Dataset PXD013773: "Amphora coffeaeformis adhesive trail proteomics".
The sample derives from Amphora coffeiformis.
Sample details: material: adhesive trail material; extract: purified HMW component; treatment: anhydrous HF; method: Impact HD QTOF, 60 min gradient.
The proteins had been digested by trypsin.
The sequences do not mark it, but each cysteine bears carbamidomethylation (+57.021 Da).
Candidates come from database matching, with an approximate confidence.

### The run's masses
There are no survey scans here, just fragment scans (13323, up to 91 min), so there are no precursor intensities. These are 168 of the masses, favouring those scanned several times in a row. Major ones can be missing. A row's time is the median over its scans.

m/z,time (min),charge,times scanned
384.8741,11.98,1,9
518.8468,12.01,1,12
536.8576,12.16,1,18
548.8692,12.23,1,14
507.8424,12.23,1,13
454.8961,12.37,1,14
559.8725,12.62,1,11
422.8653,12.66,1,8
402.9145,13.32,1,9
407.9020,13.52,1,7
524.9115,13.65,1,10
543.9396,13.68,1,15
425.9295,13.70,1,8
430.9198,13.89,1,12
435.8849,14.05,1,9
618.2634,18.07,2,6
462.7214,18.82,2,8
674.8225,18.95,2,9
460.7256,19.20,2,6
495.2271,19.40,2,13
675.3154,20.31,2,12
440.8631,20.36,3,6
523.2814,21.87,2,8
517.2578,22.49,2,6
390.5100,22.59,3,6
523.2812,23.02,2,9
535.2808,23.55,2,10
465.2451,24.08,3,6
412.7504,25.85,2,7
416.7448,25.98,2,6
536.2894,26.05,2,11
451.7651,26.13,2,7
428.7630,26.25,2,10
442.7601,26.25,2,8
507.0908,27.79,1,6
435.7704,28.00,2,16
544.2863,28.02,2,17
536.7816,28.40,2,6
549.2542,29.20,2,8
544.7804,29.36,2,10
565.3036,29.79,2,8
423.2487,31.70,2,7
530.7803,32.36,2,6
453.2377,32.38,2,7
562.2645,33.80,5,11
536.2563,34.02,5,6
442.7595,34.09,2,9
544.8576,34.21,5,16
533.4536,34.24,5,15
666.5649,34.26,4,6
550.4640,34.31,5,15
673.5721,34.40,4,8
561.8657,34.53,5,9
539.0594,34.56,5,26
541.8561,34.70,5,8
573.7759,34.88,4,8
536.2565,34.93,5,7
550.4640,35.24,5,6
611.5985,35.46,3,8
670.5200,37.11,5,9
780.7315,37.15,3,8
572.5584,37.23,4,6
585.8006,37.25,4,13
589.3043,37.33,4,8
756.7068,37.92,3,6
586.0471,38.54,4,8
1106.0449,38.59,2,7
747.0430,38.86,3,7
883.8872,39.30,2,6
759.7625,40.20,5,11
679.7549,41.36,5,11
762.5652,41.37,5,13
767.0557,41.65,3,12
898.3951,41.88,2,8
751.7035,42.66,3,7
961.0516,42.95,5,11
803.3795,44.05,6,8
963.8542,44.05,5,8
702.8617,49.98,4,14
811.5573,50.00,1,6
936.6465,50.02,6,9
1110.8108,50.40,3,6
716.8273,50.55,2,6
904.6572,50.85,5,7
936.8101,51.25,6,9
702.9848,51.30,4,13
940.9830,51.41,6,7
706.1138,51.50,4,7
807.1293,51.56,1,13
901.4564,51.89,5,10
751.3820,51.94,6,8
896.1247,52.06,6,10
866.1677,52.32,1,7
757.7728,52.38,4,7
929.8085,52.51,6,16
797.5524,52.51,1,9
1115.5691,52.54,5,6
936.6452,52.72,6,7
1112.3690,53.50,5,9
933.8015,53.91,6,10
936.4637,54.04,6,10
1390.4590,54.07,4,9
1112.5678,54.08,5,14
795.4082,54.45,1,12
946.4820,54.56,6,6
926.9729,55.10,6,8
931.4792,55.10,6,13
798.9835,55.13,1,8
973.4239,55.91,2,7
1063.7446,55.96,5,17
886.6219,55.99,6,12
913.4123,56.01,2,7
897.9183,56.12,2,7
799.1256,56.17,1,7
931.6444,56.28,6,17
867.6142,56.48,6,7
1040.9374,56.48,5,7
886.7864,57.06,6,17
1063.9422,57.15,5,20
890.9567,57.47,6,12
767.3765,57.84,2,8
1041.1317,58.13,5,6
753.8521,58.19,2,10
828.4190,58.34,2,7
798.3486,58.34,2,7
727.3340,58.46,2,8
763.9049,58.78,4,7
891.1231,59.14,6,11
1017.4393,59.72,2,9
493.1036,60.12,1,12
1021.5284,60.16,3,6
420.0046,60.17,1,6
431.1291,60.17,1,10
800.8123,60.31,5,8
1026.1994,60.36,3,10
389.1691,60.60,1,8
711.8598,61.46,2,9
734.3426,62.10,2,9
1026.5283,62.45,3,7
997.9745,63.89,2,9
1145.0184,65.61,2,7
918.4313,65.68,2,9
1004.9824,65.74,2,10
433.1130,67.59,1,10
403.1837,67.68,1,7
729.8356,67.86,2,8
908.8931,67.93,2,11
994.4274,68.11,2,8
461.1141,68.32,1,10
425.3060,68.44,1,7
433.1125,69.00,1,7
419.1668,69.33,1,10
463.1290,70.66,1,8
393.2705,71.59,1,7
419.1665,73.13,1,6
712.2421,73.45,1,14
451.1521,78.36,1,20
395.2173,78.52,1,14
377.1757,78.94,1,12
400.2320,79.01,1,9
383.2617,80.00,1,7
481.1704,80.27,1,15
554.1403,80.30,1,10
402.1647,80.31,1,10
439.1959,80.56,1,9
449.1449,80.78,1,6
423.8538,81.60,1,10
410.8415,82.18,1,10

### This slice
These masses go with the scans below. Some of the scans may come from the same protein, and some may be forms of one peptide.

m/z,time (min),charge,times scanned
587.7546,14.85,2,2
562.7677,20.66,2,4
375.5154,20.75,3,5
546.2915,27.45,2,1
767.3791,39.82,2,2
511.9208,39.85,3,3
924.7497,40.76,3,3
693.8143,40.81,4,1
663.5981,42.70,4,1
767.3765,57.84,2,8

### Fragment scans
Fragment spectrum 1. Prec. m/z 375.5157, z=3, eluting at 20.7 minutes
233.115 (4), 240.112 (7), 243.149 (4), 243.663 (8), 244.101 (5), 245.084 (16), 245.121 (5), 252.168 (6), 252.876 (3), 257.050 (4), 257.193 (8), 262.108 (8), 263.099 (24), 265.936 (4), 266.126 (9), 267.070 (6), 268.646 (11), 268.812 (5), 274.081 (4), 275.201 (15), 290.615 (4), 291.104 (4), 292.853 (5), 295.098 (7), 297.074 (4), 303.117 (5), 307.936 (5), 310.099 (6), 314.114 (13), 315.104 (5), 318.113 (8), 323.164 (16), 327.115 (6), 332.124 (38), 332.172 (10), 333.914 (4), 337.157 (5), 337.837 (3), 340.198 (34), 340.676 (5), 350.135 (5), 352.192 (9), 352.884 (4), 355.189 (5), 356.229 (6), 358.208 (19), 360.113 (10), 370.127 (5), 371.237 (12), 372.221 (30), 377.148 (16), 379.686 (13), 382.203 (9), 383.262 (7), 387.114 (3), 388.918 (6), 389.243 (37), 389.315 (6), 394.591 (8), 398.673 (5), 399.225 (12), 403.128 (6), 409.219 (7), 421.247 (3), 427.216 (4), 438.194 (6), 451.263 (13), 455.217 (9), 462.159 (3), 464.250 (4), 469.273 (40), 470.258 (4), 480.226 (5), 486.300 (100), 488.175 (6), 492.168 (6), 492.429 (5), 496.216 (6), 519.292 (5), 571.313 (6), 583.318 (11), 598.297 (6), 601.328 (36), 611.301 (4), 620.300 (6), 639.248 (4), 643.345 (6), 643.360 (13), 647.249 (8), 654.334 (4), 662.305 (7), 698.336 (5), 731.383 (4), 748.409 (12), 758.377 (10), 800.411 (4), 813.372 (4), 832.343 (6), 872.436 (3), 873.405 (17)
Likeliest peptide: FDNFDPNKK
Match probability: 75%
From: VWFD domain-containing protein (A0A516EZ46), if the peptide is right
Annotated peaks: 263.10 b2; 340.20 internal-PNK; 360.11 b3-NH3; 372.22 y3-NH3; 377.15 b3; 469.27 y4-NH3; 480.23 y8-H2O++; 486.30 y4; 583.32 y5-H2O; 601.33 y5; 639.25 b5; 731.38 y6-NH3; 748.41 y6

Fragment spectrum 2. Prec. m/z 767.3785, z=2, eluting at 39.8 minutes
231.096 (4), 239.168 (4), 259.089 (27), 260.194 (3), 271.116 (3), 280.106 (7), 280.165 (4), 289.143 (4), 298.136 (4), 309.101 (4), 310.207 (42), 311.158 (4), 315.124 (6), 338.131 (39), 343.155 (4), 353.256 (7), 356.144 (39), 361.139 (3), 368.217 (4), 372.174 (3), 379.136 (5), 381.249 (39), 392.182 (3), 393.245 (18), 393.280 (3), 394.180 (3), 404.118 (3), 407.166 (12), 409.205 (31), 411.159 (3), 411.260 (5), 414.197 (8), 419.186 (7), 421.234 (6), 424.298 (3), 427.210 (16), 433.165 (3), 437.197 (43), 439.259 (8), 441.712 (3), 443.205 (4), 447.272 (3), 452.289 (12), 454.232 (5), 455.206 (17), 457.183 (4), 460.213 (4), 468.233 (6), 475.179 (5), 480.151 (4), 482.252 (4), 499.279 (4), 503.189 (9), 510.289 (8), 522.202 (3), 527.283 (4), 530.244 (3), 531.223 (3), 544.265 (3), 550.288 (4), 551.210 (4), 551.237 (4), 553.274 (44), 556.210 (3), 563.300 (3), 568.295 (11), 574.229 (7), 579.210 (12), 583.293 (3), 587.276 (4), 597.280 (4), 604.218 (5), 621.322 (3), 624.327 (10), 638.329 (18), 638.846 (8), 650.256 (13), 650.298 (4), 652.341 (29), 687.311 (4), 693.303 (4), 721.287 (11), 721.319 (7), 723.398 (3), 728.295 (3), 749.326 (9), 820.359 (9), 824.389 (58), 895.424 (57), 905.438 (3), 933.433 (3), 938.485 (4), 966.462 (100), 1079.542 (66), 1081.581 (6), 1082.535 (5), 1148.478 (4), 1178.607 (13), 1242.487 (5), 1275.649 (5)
Likeliest peptide: EEPVLAAGDVCFVK
Match probability: 99%
From: VWFD domain-containing protein (A0A516EZ46)
Annotated peaks: 231.10 a2; 259.09 b2; 310.21 internal-PVL; 315.12 internal-AAGD; 338.13 b3-H2O; 343.16 internal-AGDV; 356.14 b3; 393.25 y3; 427.21 a4; 437.20 b4-H2O; 455.21 b4; 553.27 y4; 568.30 b5; 621.32 b6-H2O; 638.33 y12++; 652.34 y5; 824.39 y7; 895.42 y8; 966.46 y9; 1079.54 y10; 1178.61 y11; 1275.65 y12

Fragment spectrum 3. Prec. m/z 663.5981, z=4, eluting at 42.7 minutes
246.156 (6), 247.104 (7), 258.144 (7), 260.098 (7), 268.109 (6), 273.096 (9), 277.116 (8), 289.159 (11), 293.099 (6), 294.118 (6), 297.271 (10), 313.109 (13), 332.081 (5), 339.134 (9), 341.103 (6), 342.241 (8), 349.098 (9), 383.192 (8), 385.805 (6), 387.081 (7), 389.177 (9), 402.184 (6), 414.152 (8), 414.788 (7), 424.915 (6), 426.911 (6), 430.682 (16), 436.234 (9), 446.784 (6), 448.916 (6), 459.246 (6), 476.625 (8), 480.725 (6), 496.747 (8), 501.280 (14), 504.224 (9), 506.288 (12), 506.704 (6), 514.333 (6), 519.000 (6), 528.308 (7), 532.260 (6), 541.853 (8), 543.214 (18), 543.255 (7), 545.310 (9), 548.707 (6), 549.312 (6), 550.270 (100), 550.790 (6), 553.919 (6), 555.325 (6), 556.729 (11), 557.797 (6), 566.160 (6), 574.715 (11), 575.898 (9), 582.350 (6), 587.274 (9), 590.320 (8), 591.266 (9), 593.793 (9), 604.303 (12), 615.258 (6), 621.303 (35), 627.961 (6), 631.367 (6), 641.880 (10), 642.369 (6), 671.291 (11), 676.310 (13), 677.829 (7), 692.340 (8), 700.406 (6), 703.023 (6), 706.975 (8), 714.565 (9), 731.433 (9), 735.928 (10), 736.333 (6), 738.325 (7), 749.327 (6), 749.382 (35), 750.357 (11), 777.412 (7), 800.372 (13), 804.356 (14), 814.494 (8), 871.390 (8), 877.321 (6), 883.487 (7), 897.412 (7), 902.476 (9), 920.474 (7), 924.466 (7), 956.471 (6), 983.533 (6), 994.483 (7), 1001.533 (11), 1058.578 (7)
Likeliest peptide: SLVGLGGTKSISISVAGGGGGFGAAGGFGGR
Match probability: 90%
From: Keratin, type II cytoskeletal 2 epidermal (KRT2, P35908, Homo sapiens) (or a close relative), a common contaminant
Annotated peaks: 258.14 internal-SVA; 289.16 y3; 436.23 y4; 550.27 y6; 591.27 y15++; 621.30 y7; 641.88 b14-H2O++; 642.37 b14-NH3++; 692.34 y8; 700.41 b15++; 735.93 b16++; 883.49 b10-NH3

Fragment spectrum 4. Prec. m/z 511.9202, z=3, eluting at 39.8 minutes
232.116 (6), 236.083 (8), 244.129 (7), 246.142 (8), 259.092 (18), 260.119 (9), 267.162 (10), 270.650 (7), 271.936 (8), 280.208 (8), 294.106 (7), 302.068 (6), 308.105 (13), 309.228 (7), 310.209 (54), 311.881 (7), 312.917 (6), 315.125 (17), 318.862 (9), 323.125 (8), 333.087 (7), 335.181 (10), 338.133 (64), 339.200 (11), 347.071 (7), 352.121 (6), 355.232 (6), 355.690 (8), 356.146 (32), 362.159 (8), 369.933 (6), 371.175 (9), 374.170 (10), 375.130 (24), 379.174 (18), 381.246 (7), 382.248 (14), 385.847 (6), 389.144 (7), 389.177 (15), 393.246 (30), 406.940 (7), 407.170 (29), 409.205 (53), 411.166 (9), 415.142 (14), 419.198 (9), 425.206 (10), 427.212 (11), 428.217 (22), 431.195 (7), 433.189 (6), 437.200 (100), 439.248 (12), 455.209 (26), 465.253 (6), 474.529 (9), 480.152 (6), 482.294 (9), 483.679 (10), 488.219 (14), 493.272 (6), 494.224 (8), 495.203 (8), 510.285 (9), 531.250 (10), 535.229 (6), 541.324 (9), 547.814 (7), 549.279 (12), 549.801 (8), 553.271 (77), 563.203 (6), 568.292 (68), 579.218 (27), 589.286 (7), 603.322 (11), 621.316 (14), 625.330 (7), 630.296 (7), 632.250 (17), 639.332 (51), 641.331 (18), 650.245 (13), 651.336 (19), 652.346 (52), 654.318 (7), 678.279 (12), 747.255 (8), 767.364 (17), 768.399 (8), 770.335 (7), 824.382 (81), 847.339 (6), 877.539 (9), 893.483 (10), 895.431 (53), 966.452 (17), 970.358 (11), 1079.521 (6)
The same neutral mass as scan 2, in a different charge state and at about the same time. Shared peaks include scan 2's b4, b5, y3, y4, y5, y7, y8 and y9.
Likeliest peptide: EEPVLAAGDVCFVK
Match probability: 99%
From: VWFD domain-containing protein (A0A516EZ46)
Annotated peaks: 259.09 b2; 308.11 internal-CF; 310.21 internal-PVL; 315.13 internal-AAGD; 338.13 b3-H2O; 355.23 internal-VLAA; 356.15 b3; 375.13 internal-DVC; 381.25 internal-PVLA; 393.25 y3; 407.17 internal-VCF; 427.21 a4; 437.20 b4-H2O; 439.25 internal-EPVL; 455.21 b4; 553.27 y4; 568.29 b5; 621.32 b6-H2O; 639.33 b6; 652.35 y5; 767.36 y6; 824.38 y7; 895.43 y8; 966.45 y9

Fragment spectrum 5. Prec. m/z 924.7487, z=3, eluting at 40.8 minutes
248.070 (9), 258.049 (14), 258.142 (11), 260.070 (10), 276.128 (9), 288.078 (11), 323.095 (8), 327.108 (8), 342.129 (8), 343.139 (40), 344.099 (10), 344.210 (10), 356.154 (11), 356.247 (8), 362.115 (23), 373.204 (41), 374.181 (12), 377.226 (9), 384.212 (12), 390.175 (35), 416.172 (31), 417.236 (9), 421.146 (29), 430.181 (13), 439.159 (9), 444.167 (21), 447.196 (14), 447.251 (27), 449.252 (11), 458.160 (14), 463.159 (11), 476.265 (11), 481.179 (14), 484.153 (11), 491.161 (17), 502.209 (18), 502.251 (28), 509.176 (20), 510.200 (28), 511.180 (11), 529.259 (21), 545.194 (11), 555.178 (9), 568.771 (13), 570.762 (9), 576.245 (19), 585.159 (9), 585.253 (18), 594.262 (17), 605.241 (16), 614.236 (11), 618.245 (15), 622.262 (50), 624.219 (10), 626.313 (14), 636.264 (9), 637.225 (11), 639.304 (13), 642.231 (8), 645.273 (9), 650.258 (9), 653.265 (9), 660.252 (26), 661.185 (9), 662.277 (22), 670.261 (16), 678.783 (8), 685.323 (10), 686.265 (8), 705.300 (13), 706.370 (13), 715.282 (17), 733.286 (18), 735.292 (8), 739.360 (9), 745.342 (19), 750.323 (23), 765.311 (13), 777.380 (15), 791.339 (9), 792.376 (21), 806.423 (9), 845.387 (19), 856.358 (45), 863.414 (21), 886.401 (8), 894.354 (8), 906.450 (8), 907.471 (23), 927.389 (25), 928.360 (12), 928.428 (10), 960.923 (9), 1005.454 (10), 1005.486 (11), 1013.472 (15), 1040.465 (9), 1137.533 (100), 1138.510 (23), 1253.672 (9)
Likeliest peptide: LSCNFQIGDDGVTDLPIAGHCEPEK
Match probability: 90%
From: VWFD domain-containing protein (A0A516EZ46)
Annotated peaks: 258.14 y2-H2O; 343.14 b3-H2O; 373.20 y3; 390.18 internal-NFQ; 502.25 y4; 509.18 internal-SCNF; 605.24 b5-NH3; 622.26 b5; 662.28 y5; 733.29 b6-NH3; 750.32 b6; 845.39 b7-H2O; 856.36 y7; 863.41 b7; 927.39 y8; 1040.47 y9; 1137.53 y10

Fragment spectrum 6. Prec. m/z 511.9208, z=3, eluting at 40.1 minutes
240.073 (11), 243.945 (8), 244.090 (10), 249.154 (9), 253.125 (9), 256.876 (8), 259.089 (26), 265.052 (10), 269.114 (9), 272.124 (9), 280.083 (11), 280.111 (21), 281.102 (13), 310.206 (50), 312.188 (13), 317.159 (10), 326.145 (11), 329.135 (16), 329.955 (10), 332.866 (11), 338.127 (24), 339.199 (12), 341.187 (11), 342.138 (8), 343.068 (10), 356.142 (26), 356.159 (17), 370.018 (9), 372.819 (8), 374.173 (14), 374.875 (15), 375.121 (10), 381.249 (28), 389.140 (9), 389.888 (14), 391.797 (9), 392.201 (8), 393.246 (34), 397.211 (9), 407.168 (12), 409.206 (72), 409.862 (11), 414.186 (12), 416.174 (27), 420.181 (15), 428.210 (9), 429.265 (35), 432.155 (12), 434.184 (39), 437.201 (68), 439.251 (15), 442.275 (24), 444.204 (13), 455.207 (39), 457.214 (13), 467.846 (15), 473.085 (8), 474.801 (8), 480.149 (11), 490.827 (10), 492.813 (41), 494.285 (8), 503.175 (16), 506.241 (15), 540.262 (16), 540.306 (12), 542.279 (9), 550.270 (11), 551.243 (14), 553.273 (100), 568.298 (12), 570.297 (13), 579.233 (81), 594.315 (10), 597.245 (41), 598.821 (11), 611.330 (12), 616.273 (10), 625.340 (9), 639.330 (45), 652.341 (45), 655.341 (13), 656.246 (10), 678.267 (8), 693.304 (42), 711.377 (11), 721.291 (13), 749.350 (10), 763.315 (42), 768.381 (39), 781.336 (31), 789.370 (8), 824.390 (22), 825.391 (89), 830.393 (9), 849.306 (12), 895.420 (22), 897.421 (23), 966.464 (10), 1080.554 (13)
Same precursor as scan 4 and at about the same time. Shared peaks include scan 4's b5, b6, y3, y4, y5, y7, y8 and y9.
Likeliest peptide: EEPVLAAGDVCFVK
Match probability: 99%
From: VWFD domain-containing protein (A0A516EZ46)
Annotated peaks: 244.09 internal-AGD; 259.09 b2; 272.12 internal-GDV; 338.13 b3-H2O; 356.14 b3; 381.25 internal-PVLA; 393.25 y3; 407.17 internal-VCF; 437.20 b4-H2O; 439.25 internal-EPVL; 455.21 b4; 506.24 parent-NH3+++; 553.27 y4; 568.30 b5; 611.33 a6; 639.33 b6; 652.34 y5; 749.35 y6-H2O; 824.39 y7; 895.42 y8; 966.46 y9

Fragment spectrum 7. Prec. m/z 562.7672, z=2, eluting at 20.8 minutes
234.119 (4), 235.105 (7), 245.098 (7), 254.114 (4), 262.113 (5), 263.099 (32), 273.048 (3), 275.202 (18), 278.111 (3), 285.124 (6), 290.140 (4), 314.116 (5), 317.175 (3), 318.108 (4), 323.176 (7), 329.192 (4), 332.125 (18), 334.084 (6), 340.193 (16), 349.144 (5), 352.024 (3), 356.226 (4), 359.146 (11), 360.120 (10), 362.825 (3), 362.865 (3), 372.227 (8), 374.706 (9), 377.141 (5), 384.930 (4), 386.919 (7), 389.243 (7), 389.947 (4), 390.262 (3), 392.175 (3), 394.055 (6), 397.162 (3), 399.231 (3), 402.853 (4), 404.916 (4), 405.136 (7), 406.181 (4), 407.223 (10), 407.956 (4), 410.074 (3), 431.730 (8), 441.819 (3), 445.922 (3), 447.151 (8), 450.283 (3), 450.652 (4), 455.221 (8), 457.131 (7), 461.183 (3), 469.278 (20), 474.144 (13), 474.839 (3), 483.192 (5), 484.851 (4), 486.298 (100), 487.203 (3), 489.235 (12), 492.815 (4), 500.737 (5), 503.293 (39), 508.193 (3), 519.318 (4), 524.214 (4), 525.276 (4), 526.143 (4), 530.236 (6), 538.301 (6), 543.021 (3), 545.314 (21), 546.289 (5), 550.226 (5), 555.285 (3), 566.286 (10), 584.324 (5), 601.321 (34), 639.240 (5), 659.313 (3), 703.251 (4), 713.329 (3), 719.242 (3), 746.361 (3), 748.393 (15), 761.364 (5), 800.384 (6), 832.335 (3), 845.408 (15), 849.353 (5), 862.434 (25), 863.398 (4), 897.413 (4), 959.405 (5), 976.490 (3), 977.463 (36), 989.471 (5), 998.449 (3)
Likeliest peptide: FDNFDPNKK
Match probability: 95%
From: VWFD domain-containing protein (A0A516EZ46)
Annotated peaks: 235.11 a2; 263.10 b2; 275.20 y2; 340.19 internal-PNK; 349.14 a3; 360.12 b3-NH3; 372.23 y3-NH3; 374.71 y6++; 377.14 b3; 389.24 y3; 431.73 y7++; 455.22 internal-DPNK; 469.28 y4-NH3; 486.30 y4; 489.24 y8++; 524.21 b4; 601.32 y5; 639.24 b5; 748.39 y6; 832.34 b7-H2O; 845.41 y7-NH3; 862.43 y7; 977.46 y8

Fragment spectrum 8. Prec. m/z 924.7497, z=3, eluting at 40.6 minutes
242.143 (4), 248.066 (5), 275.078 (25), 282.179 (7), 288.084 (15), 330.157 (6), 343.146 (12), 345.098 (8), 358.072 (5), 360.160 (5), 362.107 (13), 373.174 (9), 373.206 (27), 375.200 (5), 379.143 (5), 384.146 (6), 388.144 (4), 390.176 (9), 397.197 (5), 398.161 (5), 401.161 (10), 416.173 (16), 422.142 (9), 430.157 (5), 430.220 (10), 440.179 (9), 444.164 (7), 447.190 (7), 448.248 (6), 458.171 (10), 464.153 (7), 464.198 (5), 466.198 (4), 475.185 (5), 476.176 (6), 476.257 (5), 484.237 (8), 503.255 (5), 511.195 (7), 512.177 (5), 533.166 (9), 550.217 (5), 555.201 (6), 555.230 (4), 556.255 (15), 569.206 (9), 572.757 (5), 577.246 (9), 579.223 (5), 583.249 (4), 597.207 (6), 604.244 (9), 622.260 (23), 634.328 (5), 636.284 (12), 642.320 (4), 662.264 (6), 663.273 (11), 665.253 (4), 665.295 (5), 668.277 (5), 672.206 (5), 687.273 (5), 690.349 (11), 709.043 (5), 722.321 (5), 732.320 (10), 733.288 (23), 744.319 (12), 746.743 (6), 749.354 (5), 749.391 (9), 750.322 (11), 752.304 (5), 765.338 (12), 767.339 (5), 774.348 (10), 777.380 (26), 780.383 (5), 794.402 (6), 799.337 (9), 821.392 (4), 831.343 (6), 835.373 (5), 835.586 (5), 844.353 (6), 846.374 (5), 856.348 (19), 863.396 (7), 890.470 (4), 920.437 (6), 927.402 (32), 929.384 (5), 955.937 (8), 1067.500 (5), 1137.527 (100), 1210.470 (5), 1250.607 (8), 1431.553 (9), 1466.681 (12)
The same precursor as scan 5 and at about the same time. Recurring here: scan 5's b5, b6, b7, y3, y5, y7, y8 and y10.
Likeliest peptide: LSCNFQIGDDGVTDLPIAGHCEPEK
Match probability: 90%
From: VWFD domain-containing protein (A0A516EZ46)
Annotated peaks: 282.18 internal-PIA; 343.15 b3-H2O; 345.10 internal-GDDG; 373.21 y3; 390.18 internal-NFQ; 401.16 internal-IGDD; 422.14 internal-CNF; 458.17 b4-NH3; 464.20 y8++; 475.19 b4; 476.26 internal-PIAGH; 484.24 y4-H2O; 503.26 internal-NFQI; 604.24 b5-H2O; 622.26 b5; 636.28 internal-PIAGHC; 662.26 y5; 722.32 a6; 732.32 b6-H2O; 733.29 b6-NH3; 750.32 b6; 799.34 y6; 846.37 b7-NH3; 856.35 y7; 863.40 b7; 920.44 b8; 927.40 y8; 1067.50 y20-NH3++; 1137.53 y10; 1250.61 y11; 1466.68 y13

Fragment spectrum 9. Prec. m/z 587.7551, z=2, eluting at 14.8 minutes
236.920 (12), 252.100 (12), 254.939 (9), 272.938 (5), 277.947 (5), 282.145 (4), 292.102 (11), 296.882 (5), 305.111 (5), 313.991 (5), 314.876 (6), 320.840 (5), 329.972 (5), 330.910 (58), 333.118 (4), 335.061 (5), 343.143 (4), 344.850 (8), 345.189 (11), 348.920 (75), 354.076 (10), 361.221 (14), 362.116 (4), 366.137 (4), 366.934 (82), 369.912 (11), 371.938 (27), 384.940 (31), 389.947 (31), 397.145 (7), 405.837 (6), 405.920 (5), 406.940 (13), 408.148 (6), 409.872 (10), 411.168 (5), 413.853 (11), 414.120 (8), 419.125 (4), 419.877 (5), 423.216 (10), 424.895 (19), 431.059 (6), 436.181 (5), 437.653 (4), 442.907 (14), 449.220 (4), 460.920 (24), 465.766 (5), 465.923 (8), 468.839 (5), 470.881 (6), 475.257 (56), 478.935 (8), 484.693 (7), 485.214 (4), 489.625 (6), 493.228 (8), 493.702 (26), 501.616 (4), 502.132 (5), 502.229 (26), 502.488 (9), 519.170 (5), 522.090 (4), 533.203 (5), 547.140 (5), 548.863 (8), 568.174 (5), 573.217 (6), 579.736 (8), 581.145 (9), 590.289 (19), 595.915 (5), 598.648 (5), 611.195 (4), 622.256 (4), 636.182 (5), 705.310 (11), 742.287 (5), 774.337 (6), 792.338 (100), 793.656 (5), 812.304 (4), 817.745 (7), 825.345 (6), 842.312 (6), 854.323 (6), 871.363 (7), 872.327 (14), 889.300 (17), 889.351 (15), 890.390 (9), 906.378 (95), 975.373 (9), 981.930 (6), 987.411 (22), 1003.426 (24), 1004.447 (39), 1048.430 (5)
Likeliest peptide: GNPNSDDNSVR
Match probability: 99%
From: VWFD domain-containing protein (A0A516EZ46)
Annotated peaks: 252.10 b3-NH3; 361.22 y3; 366.14 b4-NH3; 475.26 y4; 493.23 y9-H2O++; 493.70 y9-NH3++; 502.23 y9++; 590.29 y5; 705.31 y6; 774.34 y7-H2O; 792.34 y7; 889.35 y8-NH3; 906.38 y8; 1003.43 y9

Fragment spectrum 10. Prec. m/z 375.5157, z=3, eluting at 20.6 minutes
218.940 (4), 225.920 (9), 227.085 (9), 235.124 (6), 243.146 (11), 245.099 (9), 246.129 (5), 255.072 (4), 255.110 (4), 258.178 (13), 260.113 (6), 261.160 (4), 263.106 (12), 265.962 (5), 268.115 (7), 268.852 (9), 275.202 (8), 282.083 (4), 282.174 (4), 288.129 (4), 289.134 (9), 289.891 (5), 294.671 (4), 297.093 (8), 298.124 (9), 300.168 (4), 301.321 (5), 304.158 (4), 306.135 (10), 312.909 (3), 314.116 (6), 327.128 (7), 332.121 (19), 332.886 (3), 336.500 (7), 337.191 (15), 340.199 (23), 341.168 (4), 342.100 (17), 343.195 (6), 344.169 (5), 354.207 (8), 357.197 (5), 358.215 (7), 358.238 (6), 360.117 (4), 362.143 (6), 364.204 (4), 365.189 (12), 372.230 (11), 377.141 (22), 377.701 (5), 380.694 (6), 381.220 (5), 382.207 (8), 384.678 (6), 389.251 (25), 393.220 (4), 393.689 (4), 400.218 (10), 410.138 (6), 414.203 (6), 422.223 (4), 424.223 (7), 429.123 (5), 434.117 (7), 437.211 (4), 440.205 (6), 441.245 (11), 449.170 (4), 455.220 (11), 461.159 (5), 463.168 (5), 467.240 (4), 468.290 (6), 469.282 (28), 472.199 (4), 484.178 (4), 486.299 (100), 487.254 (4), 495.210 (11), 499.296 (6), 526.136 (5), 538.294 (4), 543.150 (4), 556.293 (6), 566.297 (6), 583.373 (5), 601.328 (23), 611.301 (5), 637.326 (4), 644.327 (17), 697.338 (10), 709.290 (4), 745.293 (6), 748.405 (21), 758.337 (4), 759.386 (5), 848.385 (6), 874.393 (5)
Same neutral mass as scan 7, in a different charge state and at about the same time. Shared peaks include scan 7's b2, b3, y3, y4, y5 and y6.
Likeliest peptide: FDNFDPNKK
Match probability: 95%
From: VWFD domain-containing protein (A0A516EZ46)
Annotated peaks: 258.18 y2-NH3; 263.11 b2; 327.13 internal-DPN; 340.20 internal-PNK; 360.12 b3-NH3; 372.23 y3-NH3; 377.14 b3; 389.25 y3; 468.29 y4-H2O; 469.28 y4-NH3; 486.30 y4; 601.33 y5; 748.41 y6

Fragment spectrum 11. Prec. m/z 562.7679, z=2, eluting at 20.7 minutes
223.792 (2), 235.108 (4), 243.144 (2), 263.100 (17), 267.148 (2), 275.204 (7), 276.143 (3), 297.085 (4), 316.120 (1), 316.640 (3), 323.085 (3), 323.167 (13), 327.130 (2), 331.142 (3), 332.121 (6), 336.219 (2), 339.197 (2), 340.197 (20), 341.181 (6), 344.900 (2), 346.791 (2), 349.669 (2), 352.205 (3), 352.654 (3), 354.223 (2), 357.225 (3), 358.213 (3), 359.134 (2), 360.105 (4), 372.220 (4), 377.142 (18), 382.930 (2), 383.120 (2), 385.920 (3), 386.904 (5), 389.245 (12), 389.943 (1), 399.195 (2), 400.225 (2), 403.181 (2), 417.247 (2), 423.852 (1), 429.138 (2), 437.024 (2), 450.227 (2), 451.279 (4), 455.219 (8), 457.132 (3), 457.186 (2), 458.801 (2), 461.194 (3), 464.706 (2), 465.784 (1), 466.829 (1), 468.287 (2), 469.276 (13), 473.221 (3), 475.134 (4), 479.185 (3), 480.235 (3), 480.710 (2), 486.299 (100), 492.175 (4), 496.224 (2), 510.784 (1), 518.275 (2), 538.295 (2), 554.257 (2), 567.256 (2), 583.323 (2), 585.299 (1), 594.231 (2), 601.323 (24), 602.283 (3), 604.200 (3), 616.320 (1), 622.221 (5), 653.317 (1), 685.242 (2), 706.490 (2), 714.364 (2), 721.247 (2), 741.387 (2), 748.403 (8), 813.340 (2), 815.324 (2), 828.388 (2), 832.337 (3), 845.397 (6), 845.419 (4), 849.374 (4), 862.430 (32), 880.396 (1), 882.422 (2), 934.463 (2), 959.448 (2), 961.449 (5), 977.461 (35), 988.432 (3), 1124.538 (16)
Same precursor as scan 7 and at about the same time. The peaks in common include that scan's b2, b3, y2, y3, y4, y5, y7 and y8.
Likeliest peptide: FDNFDPNKK
Match probability: 99%
From: VWFD domain-containing protein (A0A516EZ46)
Annotated peaks: 235.11 a2; 243.14 internal-NK; 263.10 b2; 275.20 y2; 340.20 internal-PNK; 359.13 b3-H2O; 372.22 y3-NH3; 377.14 b3; 389.25 y3; 455.22 internal-DPNK; 468.29 y4-H2O; 469.28 y4-NH3; 480.24 y8-H2O++; 480.71 b8-H2O++; 486.30 y4; 554.26 parent-NH3++; 583.32 y5-H2O; 601.32 y5; 845.40 y7-NH3; 862.43 y7; 959.45 y8-H2O; 977.46 y8

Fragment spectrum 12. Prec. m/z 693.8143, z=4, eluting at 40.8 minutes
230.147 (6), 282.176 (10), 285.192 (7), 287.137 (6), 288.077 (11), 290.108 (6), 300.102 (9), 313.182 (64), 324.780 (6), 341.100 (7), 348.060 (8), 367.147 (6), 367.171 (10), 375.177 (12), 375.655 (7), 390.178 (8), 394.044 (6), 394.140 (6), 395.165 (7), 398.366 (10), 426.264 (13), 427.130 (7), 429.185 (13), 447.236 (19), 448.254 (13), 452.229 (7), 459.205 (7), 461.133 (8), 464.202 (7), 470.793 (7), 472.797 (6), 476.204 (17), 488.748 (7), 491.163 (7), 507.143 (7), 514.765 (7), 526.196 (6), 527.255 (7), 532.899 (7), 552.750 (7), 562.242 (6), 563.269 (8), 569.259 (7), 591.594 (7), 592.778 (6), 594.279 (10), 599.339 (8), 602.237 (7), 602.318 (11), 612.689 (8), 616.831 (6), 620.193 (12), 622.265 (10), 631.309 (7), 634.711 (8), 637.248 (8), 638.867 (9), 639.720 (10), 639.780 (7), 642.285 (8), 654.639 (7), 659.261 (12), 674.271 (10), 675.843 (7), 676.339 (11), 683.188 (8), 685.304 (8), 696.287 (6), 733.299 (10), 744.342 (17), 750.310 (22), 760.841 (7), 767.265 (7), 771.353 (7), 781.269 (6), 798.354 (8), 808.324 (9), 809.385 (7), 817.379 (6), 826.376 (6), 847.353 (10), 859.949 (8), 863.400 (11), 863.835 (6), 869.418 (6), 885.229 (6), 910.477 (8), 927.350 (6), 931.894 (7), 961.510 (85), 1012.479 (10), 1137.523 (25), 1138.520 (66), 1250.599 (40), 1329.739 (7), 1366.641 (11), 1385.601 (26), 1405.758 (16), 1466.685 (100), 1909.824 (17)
Same neutral mass as scan 8, at another charge and at about the same time. The peaks in common include that scan's b5, b6, b7, y8++, y10, y11 and y13.
Likeliest peptide: LSCNFQIGDDGVTDLPIAGHCEPEK
Match probability: 90%
From: VWFD domain-containing protein (A0A516EZ46)
Annotated peaks: 282.18 internal-PIA; 464.20 y8++; 569.26 y10++; 622.27 b5; 733.30 b6-NH3; 750.31 b6; 863.40 b7; 869.42 y16++; 1137.52 y10; 1250.60 y11; 1466.69 y13; 1909.82 y18

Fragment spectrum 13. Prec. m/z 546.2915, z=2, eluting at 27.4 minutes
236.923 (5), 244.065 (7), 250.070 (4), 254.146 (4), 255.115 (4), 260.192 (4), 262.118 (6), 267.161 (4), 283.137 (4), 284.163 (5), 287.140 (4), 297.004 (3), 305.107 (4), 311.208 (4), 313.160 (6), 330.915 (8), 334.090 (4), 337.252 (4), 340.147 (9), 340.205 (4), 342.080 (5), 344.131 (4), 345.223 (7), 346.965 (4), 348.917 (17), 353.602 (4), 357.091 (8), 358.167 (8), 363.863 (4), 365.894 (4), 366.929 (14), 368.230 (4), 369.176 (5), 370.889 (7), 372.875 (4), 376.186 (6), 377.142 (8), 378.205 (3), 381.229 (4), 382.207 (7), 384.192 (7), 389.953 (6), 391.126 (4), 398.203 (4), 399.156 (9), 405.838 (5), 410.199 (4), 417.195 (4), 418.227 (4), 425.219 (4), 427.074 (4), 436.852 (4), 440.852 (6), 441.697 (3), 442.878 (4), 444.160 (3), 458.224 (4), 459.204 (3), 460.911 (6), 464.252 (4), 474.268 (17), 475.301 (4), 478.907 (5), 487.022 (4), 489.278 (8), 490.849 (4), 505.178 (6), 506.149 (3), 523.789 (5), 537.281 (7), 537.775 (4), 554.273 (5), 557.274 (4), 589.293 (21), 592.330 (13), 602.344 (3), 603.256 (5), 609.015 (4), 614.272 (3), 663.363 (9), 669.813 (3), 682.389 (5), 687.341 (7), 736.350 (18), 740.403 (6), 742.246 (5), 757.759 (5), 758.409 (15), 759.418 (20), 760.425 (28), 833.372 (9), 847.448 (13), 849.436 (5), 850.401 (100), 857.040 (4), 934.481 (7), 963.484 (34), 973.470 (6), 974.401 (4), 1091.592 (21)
Likeliest peptide: KINFDELGR
Match probability: 99%
From: VWFD domain-containing protein (A0A516EZ38)
Annotated peaks: 345.22 y3; 377.14 internal-NFD; 417.20 y7-NH3++; 474.27 y4; 537.28 parent-H2O++; 537.78 parent-NH3++; 589.29 y5; 736.35 y6; 833.37 y7-NH3; 850.40 y7; 963.48 y8

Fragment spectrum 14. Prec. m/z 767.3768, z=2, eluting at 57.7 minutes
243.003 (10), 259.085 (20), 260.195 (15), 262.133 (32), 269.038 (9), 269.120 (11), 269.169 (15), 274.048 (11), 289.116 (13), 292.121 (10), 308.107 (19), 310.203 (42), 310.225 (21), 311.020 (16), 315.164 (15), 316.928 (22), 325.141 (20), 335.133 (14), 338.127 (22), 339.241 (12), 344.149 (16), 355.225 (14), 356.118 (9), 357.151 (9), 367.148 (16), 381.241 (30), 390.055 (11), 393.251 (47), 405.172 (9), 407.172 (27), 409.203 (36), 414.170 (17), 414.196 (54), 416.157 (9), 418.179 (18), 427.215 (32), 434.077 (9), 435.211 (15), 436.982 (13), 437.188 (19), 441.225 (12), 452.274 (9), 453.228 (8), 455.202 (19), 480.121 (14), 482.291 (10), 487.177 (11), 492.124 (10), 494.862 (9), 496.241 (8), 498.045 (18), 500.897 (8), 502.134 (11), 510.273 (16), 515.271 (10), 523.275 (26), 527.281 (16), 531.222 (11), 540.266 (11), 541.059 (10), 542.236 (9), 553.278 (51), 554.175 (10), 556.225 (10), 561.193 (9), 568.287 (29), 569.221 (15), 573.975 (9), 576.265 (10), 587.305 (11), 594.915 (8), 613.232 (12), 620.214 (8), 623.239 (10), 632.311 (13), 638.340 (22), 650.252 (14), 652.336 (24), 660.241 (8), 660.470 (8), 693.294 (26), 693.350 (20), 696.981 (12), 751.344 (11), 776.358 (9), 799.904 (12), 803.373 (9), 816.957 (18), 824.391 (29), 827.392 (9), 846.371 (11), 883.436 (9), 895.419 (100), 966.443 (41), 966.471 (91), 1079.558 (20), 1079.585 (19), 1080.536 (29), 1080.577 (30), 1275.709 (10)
The same neutral mass as scan 4, in a different charge state, but 18 min later. Recurring here: scan 4's b5, y3, y4, y5, y7, y8 and y9.
Likeliest peptide: EEPVLAAGDVCFVK
Match probability: 99%
From: VWFD domain-containing protein (A0A516EZ46)
Annotated peaks: 393.25 y3; 407.17 internal-VCF; 553.28 y4; 568.29 b5; 638.34 y12++; 652.34 y5; 824.39 y7; 895.42 y8; 966.47 y9; 1079.56 y10

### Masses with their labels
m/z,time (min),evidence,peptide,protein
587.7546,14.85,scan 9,GNPNSDDNSVR,VWFD domain-containing protein (A0A516EZ46)
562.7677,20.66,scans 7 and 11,FDNFDPNKK,VWFD domain-containing protein (A0A516EZ46)
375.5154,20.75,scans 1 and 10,FDNFDPNKK,VWFD domain-containing protein (A0A516EZ46)
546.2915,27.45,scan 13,KINFDELGR,VWFD domain-containing protein (A0A516EZ38)
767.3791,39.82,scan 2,EEPVLAAGDVCFVK,VWFD domain-containing protein (A0A516EZ46)
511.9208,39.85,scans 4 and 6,EEPVLAAGDVCFVK,VWFD domain-containing protein (A0A516EZ46)
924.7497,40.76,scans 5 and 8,LSCNFQIGDDGVTDLPIAGHCEPEK,VWFD domain-containing protein (A0A516EZ46)
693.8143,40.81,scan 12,LSCNFQIGDDGVTDLPIAGHCEPEK,VWFD domain-containing protein (A0A516EZ46)
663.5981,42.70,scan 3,SLVGLGGTKSISISVAGGGGGFGAAGGFGGR,"KRT2 of Homo sapiens (or a close relative), a contaminant"
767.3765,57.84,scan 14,EEPVLAAGDVCFVK,VWFD domain-containing protein (A0A516EZ46)

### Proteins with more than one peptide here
- Scans 2, 4, 5, 6, 7, 8, 9, 10, 11, 12 and 14: 4 peptides of VWFD domain-containing protein (A0A516EZ46). These scans cover residues 18-40, 60-84 and 91-101 of its 464 residues. Scan 1 may belong here too.